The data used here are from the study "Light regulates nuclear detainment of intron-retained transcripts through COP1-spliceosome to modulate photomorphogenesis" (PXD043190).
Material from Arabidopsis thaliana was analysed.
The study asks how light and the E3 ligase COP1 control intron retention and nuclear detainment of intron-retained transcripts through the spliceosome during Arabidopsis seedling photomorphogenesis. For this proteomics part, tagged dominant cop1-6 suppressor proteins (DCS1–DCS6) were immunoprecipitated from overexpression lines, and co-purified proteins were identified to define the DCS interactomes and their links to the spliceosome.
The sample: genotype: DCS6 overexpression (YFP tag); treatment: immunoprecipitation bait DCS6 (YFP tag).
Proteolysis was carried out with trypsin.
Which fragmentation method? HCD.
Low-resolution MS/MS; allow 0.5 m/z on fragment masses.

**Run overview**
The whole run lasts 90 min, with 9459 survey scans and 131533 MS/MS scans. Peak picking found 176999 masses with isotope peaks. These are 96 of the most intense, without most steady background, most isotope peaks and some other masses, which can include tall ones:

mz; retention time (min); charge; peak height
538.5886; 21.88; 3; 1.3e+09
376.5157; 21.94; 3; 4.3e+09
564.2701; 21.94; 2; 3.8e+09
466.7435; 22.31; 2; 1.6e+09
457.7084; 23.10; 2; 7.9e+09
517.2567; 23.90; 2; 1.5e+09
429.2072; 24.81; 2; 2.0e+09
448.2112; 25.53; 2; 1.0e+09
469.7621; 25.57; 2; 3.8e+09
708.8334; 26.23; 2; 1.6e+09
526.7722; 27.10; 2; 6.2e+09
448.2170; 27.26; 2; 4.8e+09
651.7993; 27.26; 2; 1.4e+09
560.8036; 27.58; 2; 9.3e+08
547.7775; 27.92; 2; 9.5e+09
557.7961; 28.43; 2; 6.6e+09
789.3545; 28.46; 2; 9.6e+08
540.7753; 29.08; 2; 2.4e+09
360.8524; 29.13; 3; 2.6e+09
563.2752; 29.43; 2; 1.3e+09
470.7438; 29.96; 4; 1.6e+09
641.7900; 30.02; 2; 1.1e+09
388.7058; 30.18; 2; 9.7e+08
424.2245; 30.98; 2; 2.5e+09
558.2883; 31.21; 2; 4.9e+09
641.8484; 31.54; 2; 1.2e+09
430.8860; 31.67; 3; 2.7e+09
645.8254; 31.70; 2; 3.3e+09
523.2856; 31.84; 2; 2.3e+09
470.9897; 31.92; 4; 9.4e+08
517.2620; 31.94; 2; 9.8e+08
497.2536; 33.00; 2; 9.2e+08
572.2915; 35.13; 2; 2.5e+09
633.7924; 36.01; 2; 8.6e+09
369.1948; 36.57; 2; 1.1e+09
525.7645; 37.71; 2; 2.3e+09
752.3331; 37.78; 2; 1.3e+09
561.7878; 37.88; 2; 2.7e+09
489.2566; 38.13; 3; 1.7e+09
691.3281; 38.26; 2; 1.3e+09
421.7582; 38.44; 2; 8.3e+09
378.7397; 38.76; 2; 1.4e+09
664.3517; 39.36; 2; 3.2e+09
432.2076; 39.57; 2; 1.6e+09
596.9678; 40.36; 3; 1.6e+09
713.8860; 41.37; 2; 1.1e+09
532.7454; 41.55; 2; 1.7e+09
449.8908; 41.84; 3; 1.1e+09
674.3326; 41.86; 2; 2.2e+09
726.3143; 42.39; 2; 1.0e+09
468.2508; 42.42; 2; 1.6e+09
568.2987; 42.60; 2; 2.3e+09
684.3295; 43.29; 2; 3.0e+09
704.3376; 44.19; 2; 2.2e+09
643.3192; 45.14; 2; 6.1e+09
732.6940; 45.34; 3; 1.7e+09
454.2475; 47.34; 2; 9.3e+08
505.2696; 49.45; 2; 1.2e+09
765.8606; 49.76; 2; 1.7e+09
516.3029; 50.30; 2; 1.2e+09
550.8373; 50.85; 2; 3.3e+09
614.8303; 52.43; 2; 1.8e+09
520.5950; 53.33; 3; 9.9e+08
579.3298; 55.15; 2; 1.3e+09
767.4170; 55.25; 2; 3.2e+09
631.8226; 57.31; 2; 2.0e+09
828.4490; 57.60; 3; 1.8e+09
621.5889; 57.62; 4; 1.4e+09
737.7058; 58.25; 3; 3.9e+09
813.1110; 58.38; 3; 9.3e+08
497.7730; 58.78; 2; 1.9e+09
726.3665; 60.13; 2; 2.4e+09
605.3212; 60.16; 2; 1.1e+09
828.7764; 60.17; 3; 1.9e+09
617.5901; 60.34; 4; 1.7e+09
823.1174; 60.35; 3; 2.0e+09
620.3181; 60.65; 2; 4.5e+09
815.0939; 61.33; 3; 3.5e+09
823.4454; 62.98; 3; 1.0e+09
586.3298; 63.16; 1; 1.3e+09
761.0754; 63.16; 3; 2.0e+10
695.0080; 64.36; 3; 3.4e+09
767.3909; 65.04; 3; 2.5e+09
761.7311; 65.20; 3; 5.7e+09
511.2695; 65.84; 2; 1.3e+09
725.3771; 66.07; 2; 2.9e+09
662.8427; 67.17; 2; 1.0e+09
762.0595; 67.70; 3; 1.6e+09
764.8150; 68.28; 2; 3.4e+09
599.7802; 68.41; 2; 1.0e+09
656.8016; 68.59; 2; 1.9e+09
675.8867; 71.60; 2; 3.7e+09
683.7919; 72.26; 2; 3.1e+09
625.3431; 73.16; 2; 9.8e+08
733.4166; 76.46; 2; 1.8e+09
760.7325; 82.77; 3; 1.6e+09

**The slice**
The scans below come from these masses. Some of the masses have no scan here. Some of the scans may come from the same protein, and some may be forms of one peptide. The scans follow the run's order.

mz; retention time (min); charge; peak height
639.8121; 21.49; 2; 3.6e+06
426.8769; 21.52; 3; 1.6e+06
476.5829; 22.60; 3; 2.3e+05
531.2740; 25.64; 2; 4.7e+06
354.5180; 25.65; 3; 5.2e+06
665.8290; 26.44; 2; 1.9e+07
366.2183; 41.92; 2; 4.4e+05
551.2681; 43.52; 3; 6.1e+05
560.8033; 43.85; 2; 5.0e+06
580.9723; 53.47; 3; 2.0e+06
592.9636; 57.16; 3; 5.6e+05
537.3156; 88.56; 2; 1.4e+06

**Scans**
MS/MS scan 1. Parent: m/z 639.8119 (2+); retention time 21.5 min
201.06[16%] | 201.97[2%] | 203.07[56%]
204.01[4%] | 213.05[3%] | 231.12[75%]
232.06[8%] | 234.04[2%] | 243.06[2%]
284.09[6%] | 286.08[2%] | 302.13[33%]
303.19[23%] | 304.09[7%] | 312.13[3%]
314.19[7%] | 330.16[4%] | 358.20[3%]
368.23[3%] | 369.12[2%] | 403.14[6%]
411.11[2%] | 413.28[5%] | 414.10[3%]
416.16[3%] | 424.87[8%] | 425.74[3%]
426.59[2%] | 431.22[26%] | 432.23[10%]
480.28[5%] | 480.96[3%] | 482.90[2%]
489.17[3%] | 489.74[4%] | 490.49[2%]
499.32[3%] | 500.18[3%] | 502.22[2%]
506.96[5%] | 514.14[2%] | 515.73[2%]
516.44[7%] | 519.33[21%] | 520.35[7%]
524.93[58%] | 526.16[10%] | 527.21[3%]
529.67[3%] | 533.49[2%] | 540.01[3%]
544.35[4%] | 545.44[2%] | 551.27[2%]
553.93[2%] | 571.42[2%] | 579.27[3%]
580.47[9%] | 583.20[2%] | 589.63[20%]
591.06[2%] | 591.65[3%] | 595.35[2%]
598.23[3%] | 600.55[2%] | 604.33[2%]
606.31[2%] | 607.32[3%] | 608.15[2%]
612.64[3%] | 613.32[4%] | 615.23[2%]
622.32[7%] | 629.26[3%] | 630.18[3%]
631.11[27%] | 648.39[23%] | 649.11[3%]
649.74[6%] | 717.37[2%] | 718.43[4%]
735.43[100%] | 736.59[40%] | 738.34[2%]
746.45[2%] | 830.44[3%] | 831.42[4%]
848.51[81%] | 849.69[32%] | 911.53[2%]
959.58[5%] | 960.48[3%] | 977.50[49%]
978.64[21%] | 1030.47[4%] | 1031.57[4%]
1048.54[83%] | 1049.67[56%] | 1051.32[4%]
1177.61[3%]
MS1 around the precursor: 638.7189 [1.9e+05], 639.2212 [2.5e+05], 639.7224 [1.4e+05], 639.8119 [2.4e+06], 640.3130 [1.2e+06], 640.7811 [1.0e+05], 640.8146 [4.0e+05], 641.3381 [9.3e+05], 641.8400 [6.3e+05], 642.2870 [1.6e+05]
ID: TEAELSESEKR (0.99)
From: At1g49975 (At1g49975, Q8LFL5)
Marked peaks: a2 203.07; b2-18 213.05; b2 231.12; b3-18 284.09; b3 302.13; y2 303.19; y6^2+ 368.23; a4 403.14; b4-18 413.28; y7^2+ 424.87; b4 431.22; y3 432.23; y4 519.33; y4 M+1 520.35; y9^2+ 524.93; b5 544.35; y10-18^2+ 580.47; y10^2+ 589.63; b6-18 613.32; parent-18^2+ 631.11; y5 648.39; y6-18 717.37; y6-17 718.43; y6 735.43; y6 M+1 736.59; y7-18 830.44; y7-17 831.42; y7 848.51; y7 M+1 849.69; y8-18 959.58; y8 977.50; y8 M+1 978.64; y9-18 1030.47; y9-17 1031.57; y9 1048.54; y9 M+1 1049.67; y10 1177.61

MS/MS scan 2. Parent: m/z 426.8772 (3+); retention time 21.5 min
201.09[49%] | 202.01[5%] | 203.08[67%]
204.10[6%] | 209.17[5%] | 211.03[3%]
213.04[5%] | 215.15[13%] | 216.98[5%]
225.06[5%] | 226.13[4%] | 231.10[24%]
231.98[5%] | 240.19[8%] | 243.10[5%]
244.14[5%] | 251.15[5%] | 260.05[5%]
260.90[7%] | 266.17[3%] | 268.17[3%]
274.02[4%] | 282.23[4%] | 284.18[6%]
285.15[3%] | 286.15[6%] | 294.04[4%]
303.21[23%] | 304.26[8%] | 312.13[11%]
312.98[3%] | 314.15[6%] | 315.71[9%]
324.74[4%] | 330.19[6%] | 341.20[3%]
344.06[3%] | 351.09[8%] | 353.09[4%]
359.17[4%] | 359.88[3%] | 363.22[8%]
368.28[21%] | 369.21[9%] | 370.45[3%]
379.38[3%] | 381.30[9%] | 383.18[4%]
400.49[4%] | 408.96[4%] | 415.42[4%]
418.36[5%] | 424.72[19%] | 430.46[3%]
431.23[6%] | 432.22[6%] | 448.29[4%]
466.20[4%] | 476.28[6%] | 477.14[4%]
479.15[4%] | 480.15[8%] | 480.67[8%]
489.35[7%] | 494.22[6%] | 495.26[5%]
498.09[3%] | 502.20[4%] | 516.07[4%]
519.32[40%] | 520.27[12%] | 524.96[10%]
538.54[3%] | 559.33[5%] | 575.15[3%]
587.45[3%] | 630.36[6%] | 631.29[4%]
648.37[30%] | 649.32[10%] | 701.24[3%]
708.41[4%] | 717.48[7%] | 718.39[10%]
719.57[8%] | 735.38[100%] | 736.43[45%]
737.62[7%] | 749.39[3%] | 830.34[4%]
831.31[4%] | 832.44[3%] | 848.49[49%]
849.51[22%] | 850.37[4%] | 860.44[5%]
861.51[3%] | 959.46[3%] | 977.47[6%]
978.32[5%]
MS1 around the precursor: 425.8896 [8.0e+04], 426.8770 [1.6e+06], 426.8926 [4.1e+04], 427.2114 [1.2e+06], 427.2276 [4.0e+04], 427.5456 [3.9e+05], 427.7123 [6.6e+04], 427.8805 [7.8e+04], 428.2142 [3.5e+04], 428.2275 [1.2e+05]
Same neutral mass as scan 1, at another charge and at about the same time. Recurring here: scan 1's y3, y4, y5, y6, y6^2+, y7, y8 and y9^2+.
ID: TEAELSESEKR (0.99)
From: At1g49975 (At1g49975, Q8LFL5)
Marked peaks: a2 203.08; b2 231.10; y2 303.21; y5-18^2+ 315.71; y6^2+ 368.28; b4 431.23; y3 432.22; y4 519.32; y4 M+1 520.27; y9^2+ 524.96; y5 648.37; y5 M+1 649.32; y6-17 718.39; y6 735.38; y6 M+1 736.43; y7 848.49; y7 M+1 849.51; y8 977.47; y8 M+1 978.32

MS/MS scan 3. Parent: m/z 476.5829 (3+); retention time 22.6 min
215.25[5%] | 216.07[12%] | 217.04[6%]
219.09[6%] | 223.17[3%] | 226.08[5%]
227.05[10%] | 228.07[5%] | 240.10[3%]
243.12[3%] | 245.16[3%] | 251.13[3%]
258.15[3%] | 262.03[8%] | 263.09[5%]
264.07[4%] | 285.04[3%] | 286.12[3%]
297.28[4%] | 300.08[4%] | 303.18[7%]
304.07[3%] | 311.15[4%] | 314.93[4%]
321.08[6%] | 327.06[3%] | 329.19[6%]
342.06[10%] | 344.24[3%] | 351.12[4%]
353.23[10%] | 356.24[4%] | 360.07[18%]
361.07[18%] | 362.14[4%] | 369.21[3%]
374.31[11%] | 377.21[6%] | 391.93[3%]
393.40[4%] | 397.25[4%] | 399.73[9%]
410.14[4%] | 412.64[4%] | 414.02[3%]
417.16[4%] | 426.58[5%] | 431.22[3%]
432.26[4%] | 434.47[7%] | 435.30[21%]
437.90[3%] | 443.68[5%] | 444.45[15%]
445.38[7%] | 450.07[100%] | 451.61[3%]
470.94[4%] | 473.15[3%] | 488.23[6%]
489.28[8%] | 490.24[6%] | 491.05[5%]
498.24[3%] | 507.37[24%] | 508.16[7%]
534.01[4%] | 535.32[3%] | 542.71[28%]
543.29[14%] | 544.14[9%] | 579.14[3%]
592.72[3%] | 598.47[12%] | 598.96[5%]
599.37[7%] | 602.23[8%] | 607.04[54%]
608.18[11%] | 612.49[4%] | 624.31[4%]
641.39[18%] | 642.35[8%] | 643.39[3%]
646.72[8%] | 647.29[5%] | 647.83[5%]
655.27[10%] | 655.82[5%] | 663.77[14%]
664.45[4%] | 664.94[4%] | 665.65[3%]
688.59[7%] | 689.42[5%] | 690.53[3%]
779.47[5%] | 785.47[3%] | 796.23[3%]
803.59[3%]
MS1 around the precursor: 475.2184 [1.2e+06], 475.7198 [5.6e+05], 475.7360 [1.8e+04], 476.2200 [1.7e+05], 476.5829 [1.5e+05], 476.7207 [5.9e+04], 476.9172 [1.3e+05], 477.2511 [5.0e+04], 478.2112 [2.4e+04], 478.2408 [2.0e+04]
ID: TNQADTRPAVAAGR (0.99)
From: Transcription initiation factor TFIID subunit 15 (TAF15, Q9AST1)
Marked peaks: b2 216.07; y3 303.18; b3 344.24; y4 374.31; y8^2+ 399.73; y9^2+ 450.07; y10^2+ 507.37; y11^2+ 542.71; y12^2+ 607.04; y7 641.39; y7 M+1 642.35; y13^2+ 663.77

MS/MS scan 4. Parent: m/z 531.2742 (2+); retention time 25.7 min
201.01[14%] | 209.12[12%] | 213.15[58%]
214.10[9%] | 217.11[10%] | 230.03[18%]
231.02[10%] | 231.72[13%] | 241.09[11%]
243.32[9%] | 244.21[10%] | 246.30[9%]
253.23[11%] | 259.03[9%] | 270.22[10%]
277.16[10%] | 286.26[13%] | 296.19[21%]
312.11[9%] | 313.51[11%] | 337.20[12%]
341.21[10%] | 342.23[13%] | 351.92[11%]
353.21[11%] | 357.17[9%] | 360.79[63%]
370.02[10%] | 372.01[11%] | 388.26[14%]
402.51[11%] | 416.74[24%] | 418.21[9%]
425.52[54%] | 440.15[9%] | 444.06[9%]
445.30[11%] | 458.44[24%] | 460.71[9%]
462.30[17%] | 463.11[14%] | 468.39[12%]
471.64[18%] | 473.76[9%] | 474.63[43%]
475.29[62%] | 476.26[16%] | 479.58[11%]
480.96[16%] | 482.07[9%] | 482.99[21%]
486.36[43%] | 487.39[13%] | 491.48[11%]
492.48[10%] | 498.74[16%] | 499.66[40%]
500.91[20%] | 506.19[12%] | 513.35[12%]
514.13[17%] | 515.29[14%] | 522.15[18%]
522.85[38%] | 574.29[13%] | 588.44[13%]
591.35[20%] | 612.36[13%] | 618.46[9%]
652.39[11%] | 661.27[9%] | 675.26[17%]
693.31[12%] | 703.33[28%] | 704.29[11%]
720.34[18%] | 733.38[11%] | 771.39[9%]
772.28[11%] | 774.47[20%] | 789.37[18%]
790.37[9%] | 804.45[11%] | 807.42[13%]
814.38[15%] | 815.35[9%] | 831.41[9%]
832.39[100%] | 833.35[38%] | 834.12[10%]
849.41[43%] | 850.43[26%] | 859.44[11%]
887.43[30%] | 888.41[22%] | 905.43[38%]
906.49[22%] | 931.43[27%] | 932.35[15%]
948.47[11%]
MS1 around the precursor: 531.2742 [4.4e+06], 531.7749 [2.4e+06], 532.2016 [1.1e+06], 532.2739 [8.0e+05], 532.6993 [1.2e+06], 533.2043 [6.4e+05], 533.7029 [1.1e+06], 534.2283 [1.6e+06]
ID: LVEEEMRR (0.98)
From: Pre-mRNA-splicing factor SPF27 homolog (MOS4, Q949S9)
Marked peaks: b2 213.15; b3 342.23; y5^2+ 360.79; y6^2+ 425.52; y3 462.30; y7^2+ 474.63; y4 591.35; y5 720.34; y6 849.41; y6 M+1 850.43; b7 887.43; b7 M+1 888.41; y7 948.47

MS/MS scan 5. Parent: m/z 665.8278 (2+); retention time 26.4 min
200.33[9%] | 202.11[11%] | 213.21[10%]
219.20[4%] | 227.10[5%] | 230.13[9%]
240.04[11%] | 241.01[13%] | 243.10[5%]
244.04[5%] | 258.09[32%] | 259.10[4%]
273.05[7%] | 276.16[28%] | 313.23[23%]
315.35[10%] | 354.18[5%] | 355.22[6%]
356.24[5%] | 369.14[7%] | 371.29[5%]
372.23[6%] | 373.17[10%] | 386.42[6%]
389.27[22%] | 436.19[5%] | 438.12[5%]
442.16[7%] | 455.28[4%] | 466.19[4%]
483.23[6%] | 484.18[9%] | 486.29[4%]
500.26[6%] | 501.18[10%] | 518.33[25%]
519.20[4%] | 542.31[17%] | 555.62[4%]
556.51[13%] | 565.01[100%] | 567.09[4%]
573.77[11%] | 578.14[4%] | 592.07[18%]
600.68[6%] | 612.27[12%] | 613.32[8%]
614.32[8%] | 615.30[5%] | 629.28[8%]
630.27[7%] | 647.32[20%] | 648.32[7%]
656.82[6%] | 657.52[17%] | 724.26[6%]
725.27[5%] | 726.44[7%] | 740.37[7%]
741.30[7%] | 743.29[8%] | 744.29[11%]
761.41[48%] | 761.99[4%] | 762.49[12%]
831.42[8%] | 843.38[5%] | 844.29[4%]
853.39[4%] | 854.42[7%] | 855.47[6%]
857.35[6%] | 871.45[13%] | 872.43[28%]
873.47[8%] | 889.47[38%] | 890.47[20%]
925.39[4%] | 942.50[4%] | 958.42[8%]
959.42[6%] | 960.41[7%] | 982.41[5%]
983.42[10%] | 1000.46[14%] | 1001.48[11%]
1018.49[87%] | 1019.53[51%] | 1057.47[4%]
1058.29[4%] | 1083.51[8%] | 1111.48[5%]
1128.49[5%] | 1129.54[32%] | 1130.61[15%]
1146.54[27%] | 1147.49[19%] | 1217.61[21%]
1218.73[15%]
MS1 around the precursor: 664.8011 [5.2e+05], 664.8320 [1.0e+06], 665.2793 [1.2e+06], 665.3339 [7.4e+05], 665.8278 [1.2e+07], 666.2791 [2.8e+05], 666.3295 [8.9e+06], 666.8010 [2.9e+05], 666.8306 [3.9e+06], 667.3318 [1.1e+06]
ID: LAQEQNEEIEK (0.99)
From: Pre-mRNA-splicing factor SPF27 homolog (MOS4, Q949S9)
Marked peaks: y2 276.16; b3 313.23; y5-18^2+ 315.35; y3-18 371.29; y3 389.27; b4 442.16; y4-18 500.26; y4 518.33; y4 M+1 519.20; a5 542.31; y9-18^2+ 565.01; y9^2+ 573.77; y5-18 629.28; y5 647.32; y5 M+1 648.32; y6 761.41; y7-18 871.45; y7-17 872.43; y7-17 M+1 873.47; y7 889.47; y7 M+1 890.47; b8-17 925.39; b8 942.50; y8-18 1000.46; y8 1018.49; y8 M+1 1019.53; y9-18 1128.49; y9-17 1129.54; y9-17 M+1 1130.61; y9 1146.54; y9 M+1 1147.49; y10 1217.61; y10 M+1 1218.73

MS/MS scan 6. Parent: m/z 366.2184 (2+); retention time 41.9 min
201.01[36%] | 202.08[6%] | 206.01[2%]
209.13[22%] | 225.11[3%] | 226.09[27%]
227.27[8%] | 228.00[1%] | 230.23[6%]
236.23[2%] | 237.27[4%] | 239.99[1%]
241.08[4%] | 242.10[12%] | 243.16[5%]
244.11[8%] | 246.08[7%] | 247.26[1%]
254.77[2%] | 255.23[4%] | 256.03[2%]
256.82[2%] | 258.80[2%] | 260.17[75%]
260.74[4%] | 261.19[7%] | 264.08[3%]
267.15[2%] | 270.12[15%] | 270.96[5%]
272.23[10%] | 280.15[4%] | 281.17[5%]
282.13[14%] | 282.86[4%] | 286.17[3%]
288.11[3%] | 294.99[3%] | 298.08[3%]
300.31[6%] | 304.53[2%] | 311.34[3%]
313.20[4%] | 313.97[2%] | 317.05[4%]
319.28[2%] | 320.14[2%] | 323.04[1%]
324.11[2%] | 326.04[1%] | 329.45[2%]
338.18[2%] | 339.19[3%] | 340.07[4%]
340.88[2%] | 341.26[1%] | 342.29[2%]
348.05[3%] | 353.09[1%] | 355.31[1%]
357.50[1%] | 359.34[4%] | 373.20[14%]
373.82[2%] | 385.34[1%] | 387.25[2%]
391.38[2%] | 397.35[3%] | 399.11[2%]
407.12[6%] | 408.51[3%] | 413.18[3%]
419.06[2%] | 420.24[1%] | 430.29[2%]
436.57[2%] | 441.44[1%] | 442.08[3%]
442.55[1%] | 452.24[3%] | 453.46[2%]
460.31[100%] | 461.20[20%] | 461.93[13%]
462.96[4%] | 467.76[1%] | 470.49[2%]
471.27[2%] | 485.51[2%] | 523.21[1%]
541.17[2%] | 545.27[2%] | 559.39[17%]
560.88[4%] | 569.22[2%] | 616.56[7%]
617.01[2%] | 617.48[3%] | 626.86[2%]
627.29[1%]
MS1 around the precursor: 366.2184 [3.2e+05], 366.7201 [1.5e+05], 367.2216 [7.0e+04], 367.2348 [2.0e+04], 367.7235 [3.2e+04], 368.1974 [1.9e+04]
ID: DGVSLLK (0.95)
From: Probable galactinol--sucrose galactosyltransferase 6 (RFS6, Q8RX87)
Marked peaks: y2-18 242.10; a3 244.11; y2 260.17; b3 272.23; y3 373.20; y4 460.31; y4 M+1 461.20; y5 559.39

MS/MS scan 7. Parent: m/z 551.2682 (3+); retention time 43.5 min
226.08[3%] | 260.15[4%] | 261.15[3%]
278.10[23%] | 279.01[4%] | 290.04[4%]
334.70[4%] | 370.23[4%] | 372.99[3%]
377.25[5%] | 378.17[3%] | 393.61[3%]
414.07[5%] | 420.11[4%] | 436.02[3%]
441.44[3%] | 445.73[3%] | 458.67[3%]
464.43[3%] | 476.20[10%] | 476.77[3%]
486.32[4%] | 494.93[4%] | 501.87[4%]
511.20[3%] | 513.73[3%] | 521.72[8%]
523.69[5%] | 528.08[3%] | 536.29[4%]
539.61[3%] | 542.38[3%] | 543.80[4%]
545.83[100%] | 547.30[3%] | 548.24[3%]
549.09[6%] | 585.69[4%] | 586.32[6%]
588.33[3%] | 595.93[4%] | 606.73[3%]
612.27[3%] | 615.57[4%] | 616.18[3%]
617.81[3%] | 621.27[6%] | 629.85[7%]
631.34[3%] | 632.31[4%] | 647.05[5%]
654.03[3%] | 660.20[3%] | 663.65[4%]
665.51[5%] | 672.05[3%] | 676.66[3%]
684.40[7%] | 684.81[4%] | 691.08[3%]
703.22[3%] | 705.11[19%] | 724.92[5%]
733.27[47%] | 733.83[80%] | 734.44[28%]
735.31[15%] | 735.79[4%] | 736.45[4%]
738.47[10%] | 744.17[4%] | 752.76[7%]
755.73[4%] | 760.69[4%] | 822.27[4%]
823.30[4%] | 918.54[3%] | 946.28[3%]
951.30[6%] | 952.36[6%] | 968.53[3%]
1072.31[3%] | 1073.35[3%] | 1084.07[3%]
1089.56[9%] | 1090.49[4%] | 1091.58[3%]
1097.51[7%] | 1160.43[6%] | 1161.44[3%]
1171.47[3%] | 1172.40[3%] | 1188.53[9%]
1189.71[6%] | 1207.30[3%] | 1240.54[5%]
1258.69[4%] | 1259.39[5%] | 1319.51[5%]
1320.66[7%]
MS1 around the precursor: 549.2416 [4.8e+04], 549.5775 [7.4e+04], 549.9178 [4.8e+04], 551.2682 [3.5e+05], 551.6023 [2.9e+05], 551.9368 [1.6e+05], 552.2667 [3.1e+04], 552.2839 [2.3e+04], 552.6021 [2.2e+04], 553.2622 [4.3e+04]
ID: WGGVRPGEEYGSVMK (0.99)
From: Probable galactinol--sucrose galactosyltransferase 6 (RFS6, Q8RX87)
Marked peaks: y2 278.10; y3 377.25; b9-17^2+ or b9-18^2+ 476.20; y6 684.40; y13^2+ 705.11; y14^2+ 733.83; b9 968.53; b11 1188.53; b11 M+1 1189.71

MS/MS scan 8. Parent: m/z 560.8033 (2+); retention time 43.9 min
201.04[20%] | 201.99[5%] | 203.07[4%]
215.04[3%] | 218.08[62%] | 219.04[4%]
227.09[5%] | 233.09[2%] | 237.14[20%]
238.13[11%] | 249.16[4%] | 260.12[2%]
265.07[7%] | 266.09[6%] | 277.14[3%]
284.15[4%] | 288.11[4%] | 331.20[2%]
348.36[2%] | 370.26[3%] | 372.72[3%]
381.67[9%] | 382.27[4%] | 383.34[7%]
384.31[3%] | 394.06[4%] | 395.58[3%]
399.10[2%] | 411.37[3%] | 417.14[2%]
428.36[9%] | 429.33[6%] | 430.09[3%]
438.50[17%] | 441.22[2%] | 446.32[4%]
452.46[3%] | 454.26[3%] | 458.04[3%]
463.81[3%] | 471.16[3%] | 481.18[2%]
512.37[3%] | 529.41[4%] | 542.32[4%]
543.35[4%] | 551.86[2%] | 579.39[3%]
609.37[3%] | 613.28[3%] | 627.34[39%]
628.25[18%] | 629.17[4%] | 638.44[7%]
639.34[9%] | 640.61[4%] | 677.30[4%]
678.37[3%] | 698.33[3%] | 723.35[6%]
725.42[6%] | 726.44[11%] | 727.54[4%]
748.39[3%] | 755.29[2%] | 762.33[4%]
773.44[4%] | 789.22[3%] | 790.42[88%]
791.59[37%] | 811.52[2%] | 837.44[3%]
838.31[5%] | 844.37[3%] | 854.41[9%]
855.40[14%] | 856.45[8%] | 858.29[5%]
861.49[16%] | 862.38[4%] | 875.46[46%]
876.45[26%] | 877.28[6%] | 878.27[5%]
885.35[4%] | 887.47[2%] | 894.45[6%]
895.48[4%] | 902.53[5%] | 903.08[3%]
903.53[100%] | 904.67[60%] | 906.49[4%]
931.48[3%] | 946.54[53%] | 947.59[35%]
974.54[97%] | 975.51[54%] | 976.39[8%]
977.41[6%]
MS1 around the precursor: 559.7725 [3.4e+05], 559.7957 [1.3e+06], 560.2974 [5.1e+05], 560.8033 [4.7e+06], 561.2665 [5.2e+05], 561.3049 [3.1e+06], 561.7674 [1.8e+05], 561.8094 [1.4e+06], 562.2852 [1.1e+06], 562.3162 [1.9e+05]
ID: LLREDYLAQ (0.99)
From: V-type proton ATPase catalytic subunit A (VHA-A, O23654)
Marked peaks: y2-17 201.04; y2 218.08; b2 227.09; y3 331.20; b3 383.34; b4 512.37; b5 627.34; b5 M+1 628.25; b6-17 773.44; b6 790.42; b6 M+1 791.59; y7 894.45; y7 M+1 895.48; b7 903.53; b7 M+1 904.67; b8 974.54; b8 M+1 975.51

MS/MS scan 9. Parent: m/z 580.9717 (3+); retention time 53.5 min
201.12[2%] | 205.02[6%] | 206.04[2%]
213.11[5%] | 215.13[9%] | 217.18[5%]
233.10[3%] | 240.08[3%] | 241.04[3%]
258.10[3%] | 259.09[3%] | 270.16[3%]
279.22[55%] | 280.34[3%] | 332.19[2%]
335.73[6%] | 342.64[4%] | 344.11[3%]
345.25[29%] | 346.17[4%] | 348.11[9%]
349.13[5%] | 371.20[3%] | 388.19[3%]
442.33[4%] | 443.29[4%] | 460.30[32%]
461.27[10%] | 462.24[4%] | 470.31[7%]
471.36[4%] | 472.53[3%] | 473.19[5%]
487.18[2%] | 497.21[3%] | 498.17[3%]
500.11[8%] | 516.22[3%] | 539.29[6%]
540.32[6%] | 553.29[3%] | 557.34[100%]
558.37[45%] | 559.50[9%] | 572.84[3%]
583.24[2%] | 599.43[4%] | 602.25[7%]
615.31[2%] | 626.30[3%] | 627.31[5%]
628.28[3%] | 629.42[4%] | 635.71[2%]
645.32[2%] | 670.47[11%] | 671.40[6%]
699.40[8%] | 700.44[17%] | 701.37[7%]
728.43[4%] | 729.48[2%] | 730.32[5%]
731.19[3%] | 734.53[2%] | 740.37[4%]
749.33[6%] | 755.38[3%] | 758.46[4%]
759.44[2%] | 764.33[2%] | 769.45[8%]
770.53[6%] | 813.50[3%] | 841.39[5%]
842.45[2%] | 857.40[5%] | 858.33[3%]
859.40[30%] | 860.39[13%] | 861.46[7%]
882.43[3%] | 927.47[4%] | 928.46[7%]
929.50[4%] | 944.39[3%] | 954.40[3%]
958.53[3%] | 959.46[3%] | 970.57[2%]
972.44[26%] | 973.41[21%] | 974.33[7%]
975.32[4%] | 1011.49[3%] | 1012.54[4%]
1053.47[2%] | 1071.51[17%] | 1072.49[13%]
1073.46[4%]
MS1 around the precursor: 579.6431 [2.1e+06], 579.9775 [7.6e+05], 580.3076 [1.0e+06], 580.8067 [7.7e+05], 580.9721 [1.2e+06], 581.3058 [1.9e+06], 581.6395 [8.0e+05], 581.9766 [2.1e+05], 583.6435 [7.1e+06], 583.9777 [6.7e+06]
ID: none found

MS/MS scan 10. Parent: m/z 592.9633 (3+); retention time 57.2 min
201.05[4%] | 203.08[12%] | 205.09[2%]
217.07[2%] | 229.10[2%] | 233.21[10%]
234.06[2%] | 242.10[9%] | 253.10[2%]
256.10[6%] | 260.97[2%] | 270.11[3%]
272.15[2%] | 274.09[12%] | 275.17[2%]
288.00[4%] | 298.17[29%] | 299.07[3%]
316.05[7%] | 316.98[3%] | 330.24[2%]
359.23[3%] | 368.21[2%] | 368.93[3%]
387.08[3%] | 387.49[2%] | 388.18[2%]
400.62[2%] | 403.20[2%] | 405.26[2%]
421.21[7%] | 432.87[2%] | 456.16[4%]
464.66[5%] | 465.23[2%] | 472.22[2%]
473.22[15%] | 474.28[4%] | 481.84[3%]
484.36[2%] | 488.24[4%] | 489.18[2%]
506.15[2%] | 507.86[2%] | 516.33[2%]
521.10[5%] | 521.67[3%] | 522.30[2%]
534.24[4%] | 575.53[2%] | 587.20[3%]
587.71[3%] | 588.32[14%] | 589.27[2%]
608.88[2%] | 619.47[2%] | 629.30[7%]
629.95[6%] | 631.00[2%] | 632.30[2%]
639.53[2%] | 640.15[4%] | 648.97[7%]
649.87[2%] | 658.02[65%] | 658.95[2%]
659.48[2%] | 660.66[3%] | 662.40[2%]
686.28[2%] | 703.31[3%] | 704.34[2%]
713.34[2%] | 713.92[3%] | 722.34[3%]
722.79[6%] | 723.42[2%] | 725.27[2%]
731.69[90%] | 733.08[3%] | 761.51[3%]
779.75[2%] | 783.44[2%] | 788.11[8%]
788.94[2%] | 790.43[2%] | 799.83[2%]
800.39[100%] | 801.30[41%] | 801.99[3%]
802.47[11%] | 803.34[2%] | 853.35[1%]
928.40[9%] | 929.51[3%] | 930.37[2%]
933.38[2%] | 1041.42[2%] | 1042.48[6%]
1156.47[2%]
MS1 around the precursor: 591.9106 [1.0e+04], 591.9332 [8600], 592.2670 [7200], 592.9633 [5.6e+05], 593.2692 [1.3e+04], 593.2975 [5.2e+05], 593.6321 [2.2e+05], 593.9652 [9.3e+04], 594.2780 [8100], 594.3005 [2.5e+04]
ID: DSLFGTDLKPDDAINR (0.99)
From: Syntaxin-52 (SYP52, Q94KK7)
Marked peaks: b2 203.08; b3-18 298.17; b3 316.05; y4 473.22; y4 M+1 474.28; y5 588.32; y5 M+1 589.27; y11^2+ 629.30; y12^2+ 658.02; y6 703.31; y13^2+ 731.69; y14^2+ 788.11; y7 800.39; y7 M+1 801.30; b15^2+ 801.99; y8 928.40; y8 M+1 929.51; y10 1156.47

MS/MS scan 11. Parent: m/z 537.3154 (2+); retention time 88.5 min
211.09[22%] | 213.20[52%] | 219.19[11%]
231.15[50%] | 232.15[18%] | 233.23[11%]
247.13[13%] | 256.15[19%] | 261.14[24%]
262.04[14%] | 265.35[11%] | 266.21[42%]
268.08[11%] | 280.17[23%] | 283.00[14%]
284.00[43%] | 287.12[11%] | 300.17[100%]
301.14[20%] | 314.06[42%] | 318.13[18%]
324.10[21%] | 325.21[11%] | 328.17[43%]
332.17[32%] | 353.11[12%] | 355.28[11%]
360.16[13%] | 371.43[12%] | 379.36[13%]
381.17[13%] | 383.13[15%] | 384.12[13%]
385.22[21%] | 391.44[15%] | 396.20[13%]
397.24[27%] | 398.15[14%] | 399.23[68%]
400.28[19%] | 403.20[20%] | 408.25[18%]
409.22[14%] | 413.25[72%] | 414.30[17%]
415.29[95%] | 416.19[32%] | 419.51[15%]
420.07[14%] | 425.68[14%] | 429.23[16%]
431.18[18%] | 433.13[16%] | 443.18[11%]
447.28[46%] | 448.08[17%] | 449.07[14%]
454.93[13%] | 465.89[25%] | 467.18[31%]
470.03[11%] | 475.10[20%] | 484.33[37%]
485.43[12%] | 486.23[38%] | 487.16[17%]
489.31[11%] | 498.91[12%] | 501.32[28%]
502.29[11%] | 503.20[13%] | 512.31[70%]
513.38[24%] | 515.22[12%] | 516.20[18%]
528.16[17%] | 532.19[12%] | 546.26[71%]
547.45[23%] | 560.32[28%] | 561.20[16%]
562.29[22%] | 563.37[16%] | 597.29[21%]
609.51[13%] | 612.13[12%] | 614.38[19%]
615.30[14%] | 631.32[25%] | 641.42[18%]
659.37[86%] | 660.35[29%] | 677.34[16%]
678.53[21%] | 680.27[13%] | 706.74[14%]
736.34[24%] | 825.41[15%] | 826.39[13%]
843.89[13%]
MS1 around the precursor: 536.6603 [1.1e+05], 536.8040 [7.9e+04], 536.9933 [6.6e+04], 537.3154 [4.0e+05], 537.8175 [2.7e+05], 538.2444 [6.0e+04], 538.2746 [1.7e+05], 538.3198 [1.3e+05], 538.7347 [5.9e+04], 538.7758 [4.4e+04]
ID: VLDALFPSVL (0.99)
From: V-type proton ATPase catalytic subunit A (VHA-A, O23654)
Marked peaks: b2 213.20; y2 231.15; a3 300.17; y3 318.13; b3 328.17; b4-18 381.17; y4-18 397.24; b4 399.23; b4 M+1 400.28; y4 415.29; y4 M+1 416.19; b5 512.31; b5 M+1 513.38; y5 562.29; b6 659.37; b6 M+1 660.35; b8-18 825.41

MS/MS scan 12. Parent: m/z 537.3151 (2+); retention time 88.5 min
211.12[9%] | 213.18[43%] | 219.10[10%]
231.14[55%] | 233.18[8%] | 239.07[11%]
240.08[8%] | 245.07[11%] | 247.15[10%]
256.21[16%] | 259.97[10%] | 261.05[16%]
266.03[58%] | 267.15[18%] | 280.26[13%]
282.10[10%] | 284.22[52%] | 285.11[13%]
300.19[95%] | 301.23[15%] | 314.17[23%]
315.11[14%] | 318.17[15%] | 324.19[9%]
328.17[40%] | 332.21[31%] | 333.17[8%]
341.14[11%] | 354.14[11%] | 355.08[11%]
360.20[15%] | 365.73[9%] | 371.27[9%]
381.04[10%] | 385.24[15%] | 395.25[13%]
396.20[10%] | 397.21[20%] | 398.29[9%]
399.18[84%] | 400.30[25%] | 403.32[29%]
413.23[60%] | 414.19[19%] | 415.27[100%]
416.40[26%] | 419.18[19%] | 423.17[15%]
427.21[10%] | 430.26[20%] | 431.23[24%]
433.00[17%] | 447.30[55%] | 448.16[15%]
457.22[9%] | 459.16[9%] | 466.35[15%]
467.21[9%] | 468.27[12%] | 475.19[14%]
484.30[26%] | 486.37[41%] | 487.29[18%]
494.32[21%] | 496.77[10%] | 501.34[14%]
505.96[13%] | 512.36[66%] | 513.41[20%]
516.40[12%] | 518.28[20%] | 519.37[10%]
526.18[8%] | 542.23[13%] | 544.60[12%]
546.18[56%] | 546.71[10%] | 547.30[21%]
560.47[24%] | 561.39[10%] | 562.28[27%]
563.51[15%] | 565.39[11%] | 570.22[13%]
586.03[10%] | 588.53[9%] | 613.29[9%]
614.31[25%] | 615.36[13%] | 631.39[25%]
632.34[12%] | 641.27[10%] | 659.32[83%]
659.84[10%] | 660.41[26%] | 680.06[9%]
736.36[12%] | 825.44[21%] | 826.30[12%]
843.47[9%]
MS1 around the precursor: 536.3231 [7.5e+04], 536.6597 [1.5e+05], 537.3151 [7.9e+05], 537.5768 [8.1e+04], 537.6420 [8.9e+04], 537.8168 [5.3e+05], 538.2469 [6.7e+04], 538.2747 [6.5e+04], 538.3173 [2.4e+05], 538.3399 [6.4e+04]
The same precursor as scan 11 and at about the same time. The peaks in common include that scan's b3, b4, b5, b6, y2, y3, y4 and y5.
ID: VLDALFPSVL (0.99)
From: V-type proton ATPase catalytic subunit A (VHA-A, O23654)
Marked peaks: b2 213.18; y2 231.14; a3 300.19; y3 318.17; b3 328.17; y4-18 397.21; b4 399.18; b4 M+1 400.30; y4 415.27; y4 M+1 416.40; b5-18 494.32; b5 512.36; b5 M+1 513.41; y5 562.28; b6 659.32; b8-18 825.44; b8-18 M+1 826.30; b8 843.47

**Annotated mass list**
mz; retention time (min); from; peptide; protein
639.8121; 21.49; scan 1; TEAELSESEKR; At1g49975 (Q8LFL5)
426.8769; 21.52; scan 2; TEAELSESEKR; At1g49975 (Q8LFL5)
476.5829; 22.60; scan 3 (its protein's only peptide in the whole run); TNQADTRPAVAAGR; TAF15 (rests on one peptide)
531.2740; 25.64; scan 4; LVEEEMRR; MOS4
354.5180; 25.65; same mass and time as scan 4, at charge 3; LVEEEMRR; MOS4
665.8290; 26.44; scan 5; LAQEQNEEIEK; MOS4
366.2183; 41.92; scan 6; DGVSLLK; RFS6
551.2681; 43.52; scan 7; WGGVRPGEEYGSVMK; RFS6
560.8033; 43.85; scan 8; LLREDYLAQ; VHA-A
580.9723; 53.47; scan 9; no label; -
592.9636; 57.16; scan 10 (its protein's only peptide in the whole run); DSLFGTDLKPDDAINR; SYP52 (rests on one peptide)
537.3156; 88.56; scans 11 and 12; VLDALFPSVL; VHA-A

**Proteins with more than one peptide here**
- Scans 4 and 5: 2 peptides of Pre-mRNA-splicing factor SPF27 homolog (MOS4, Q949S9). These scans cover residues 52-59 and 172-182 of its 253 residues.
- Scans 6 and 7: 2 peptides of Probable galactinol--sucrose galactosyltransferase 6 (RFS6, Q8RX87). These scans cover residues 314-328 and 547-553 of its 749 residues.
- Scans 8, 11 and 12: 2 peptides of V-type proton ATPase catalytic subunit A (VHA-A, O23654). These scans cover residues 235-244 and 517-525 of its 623 residues.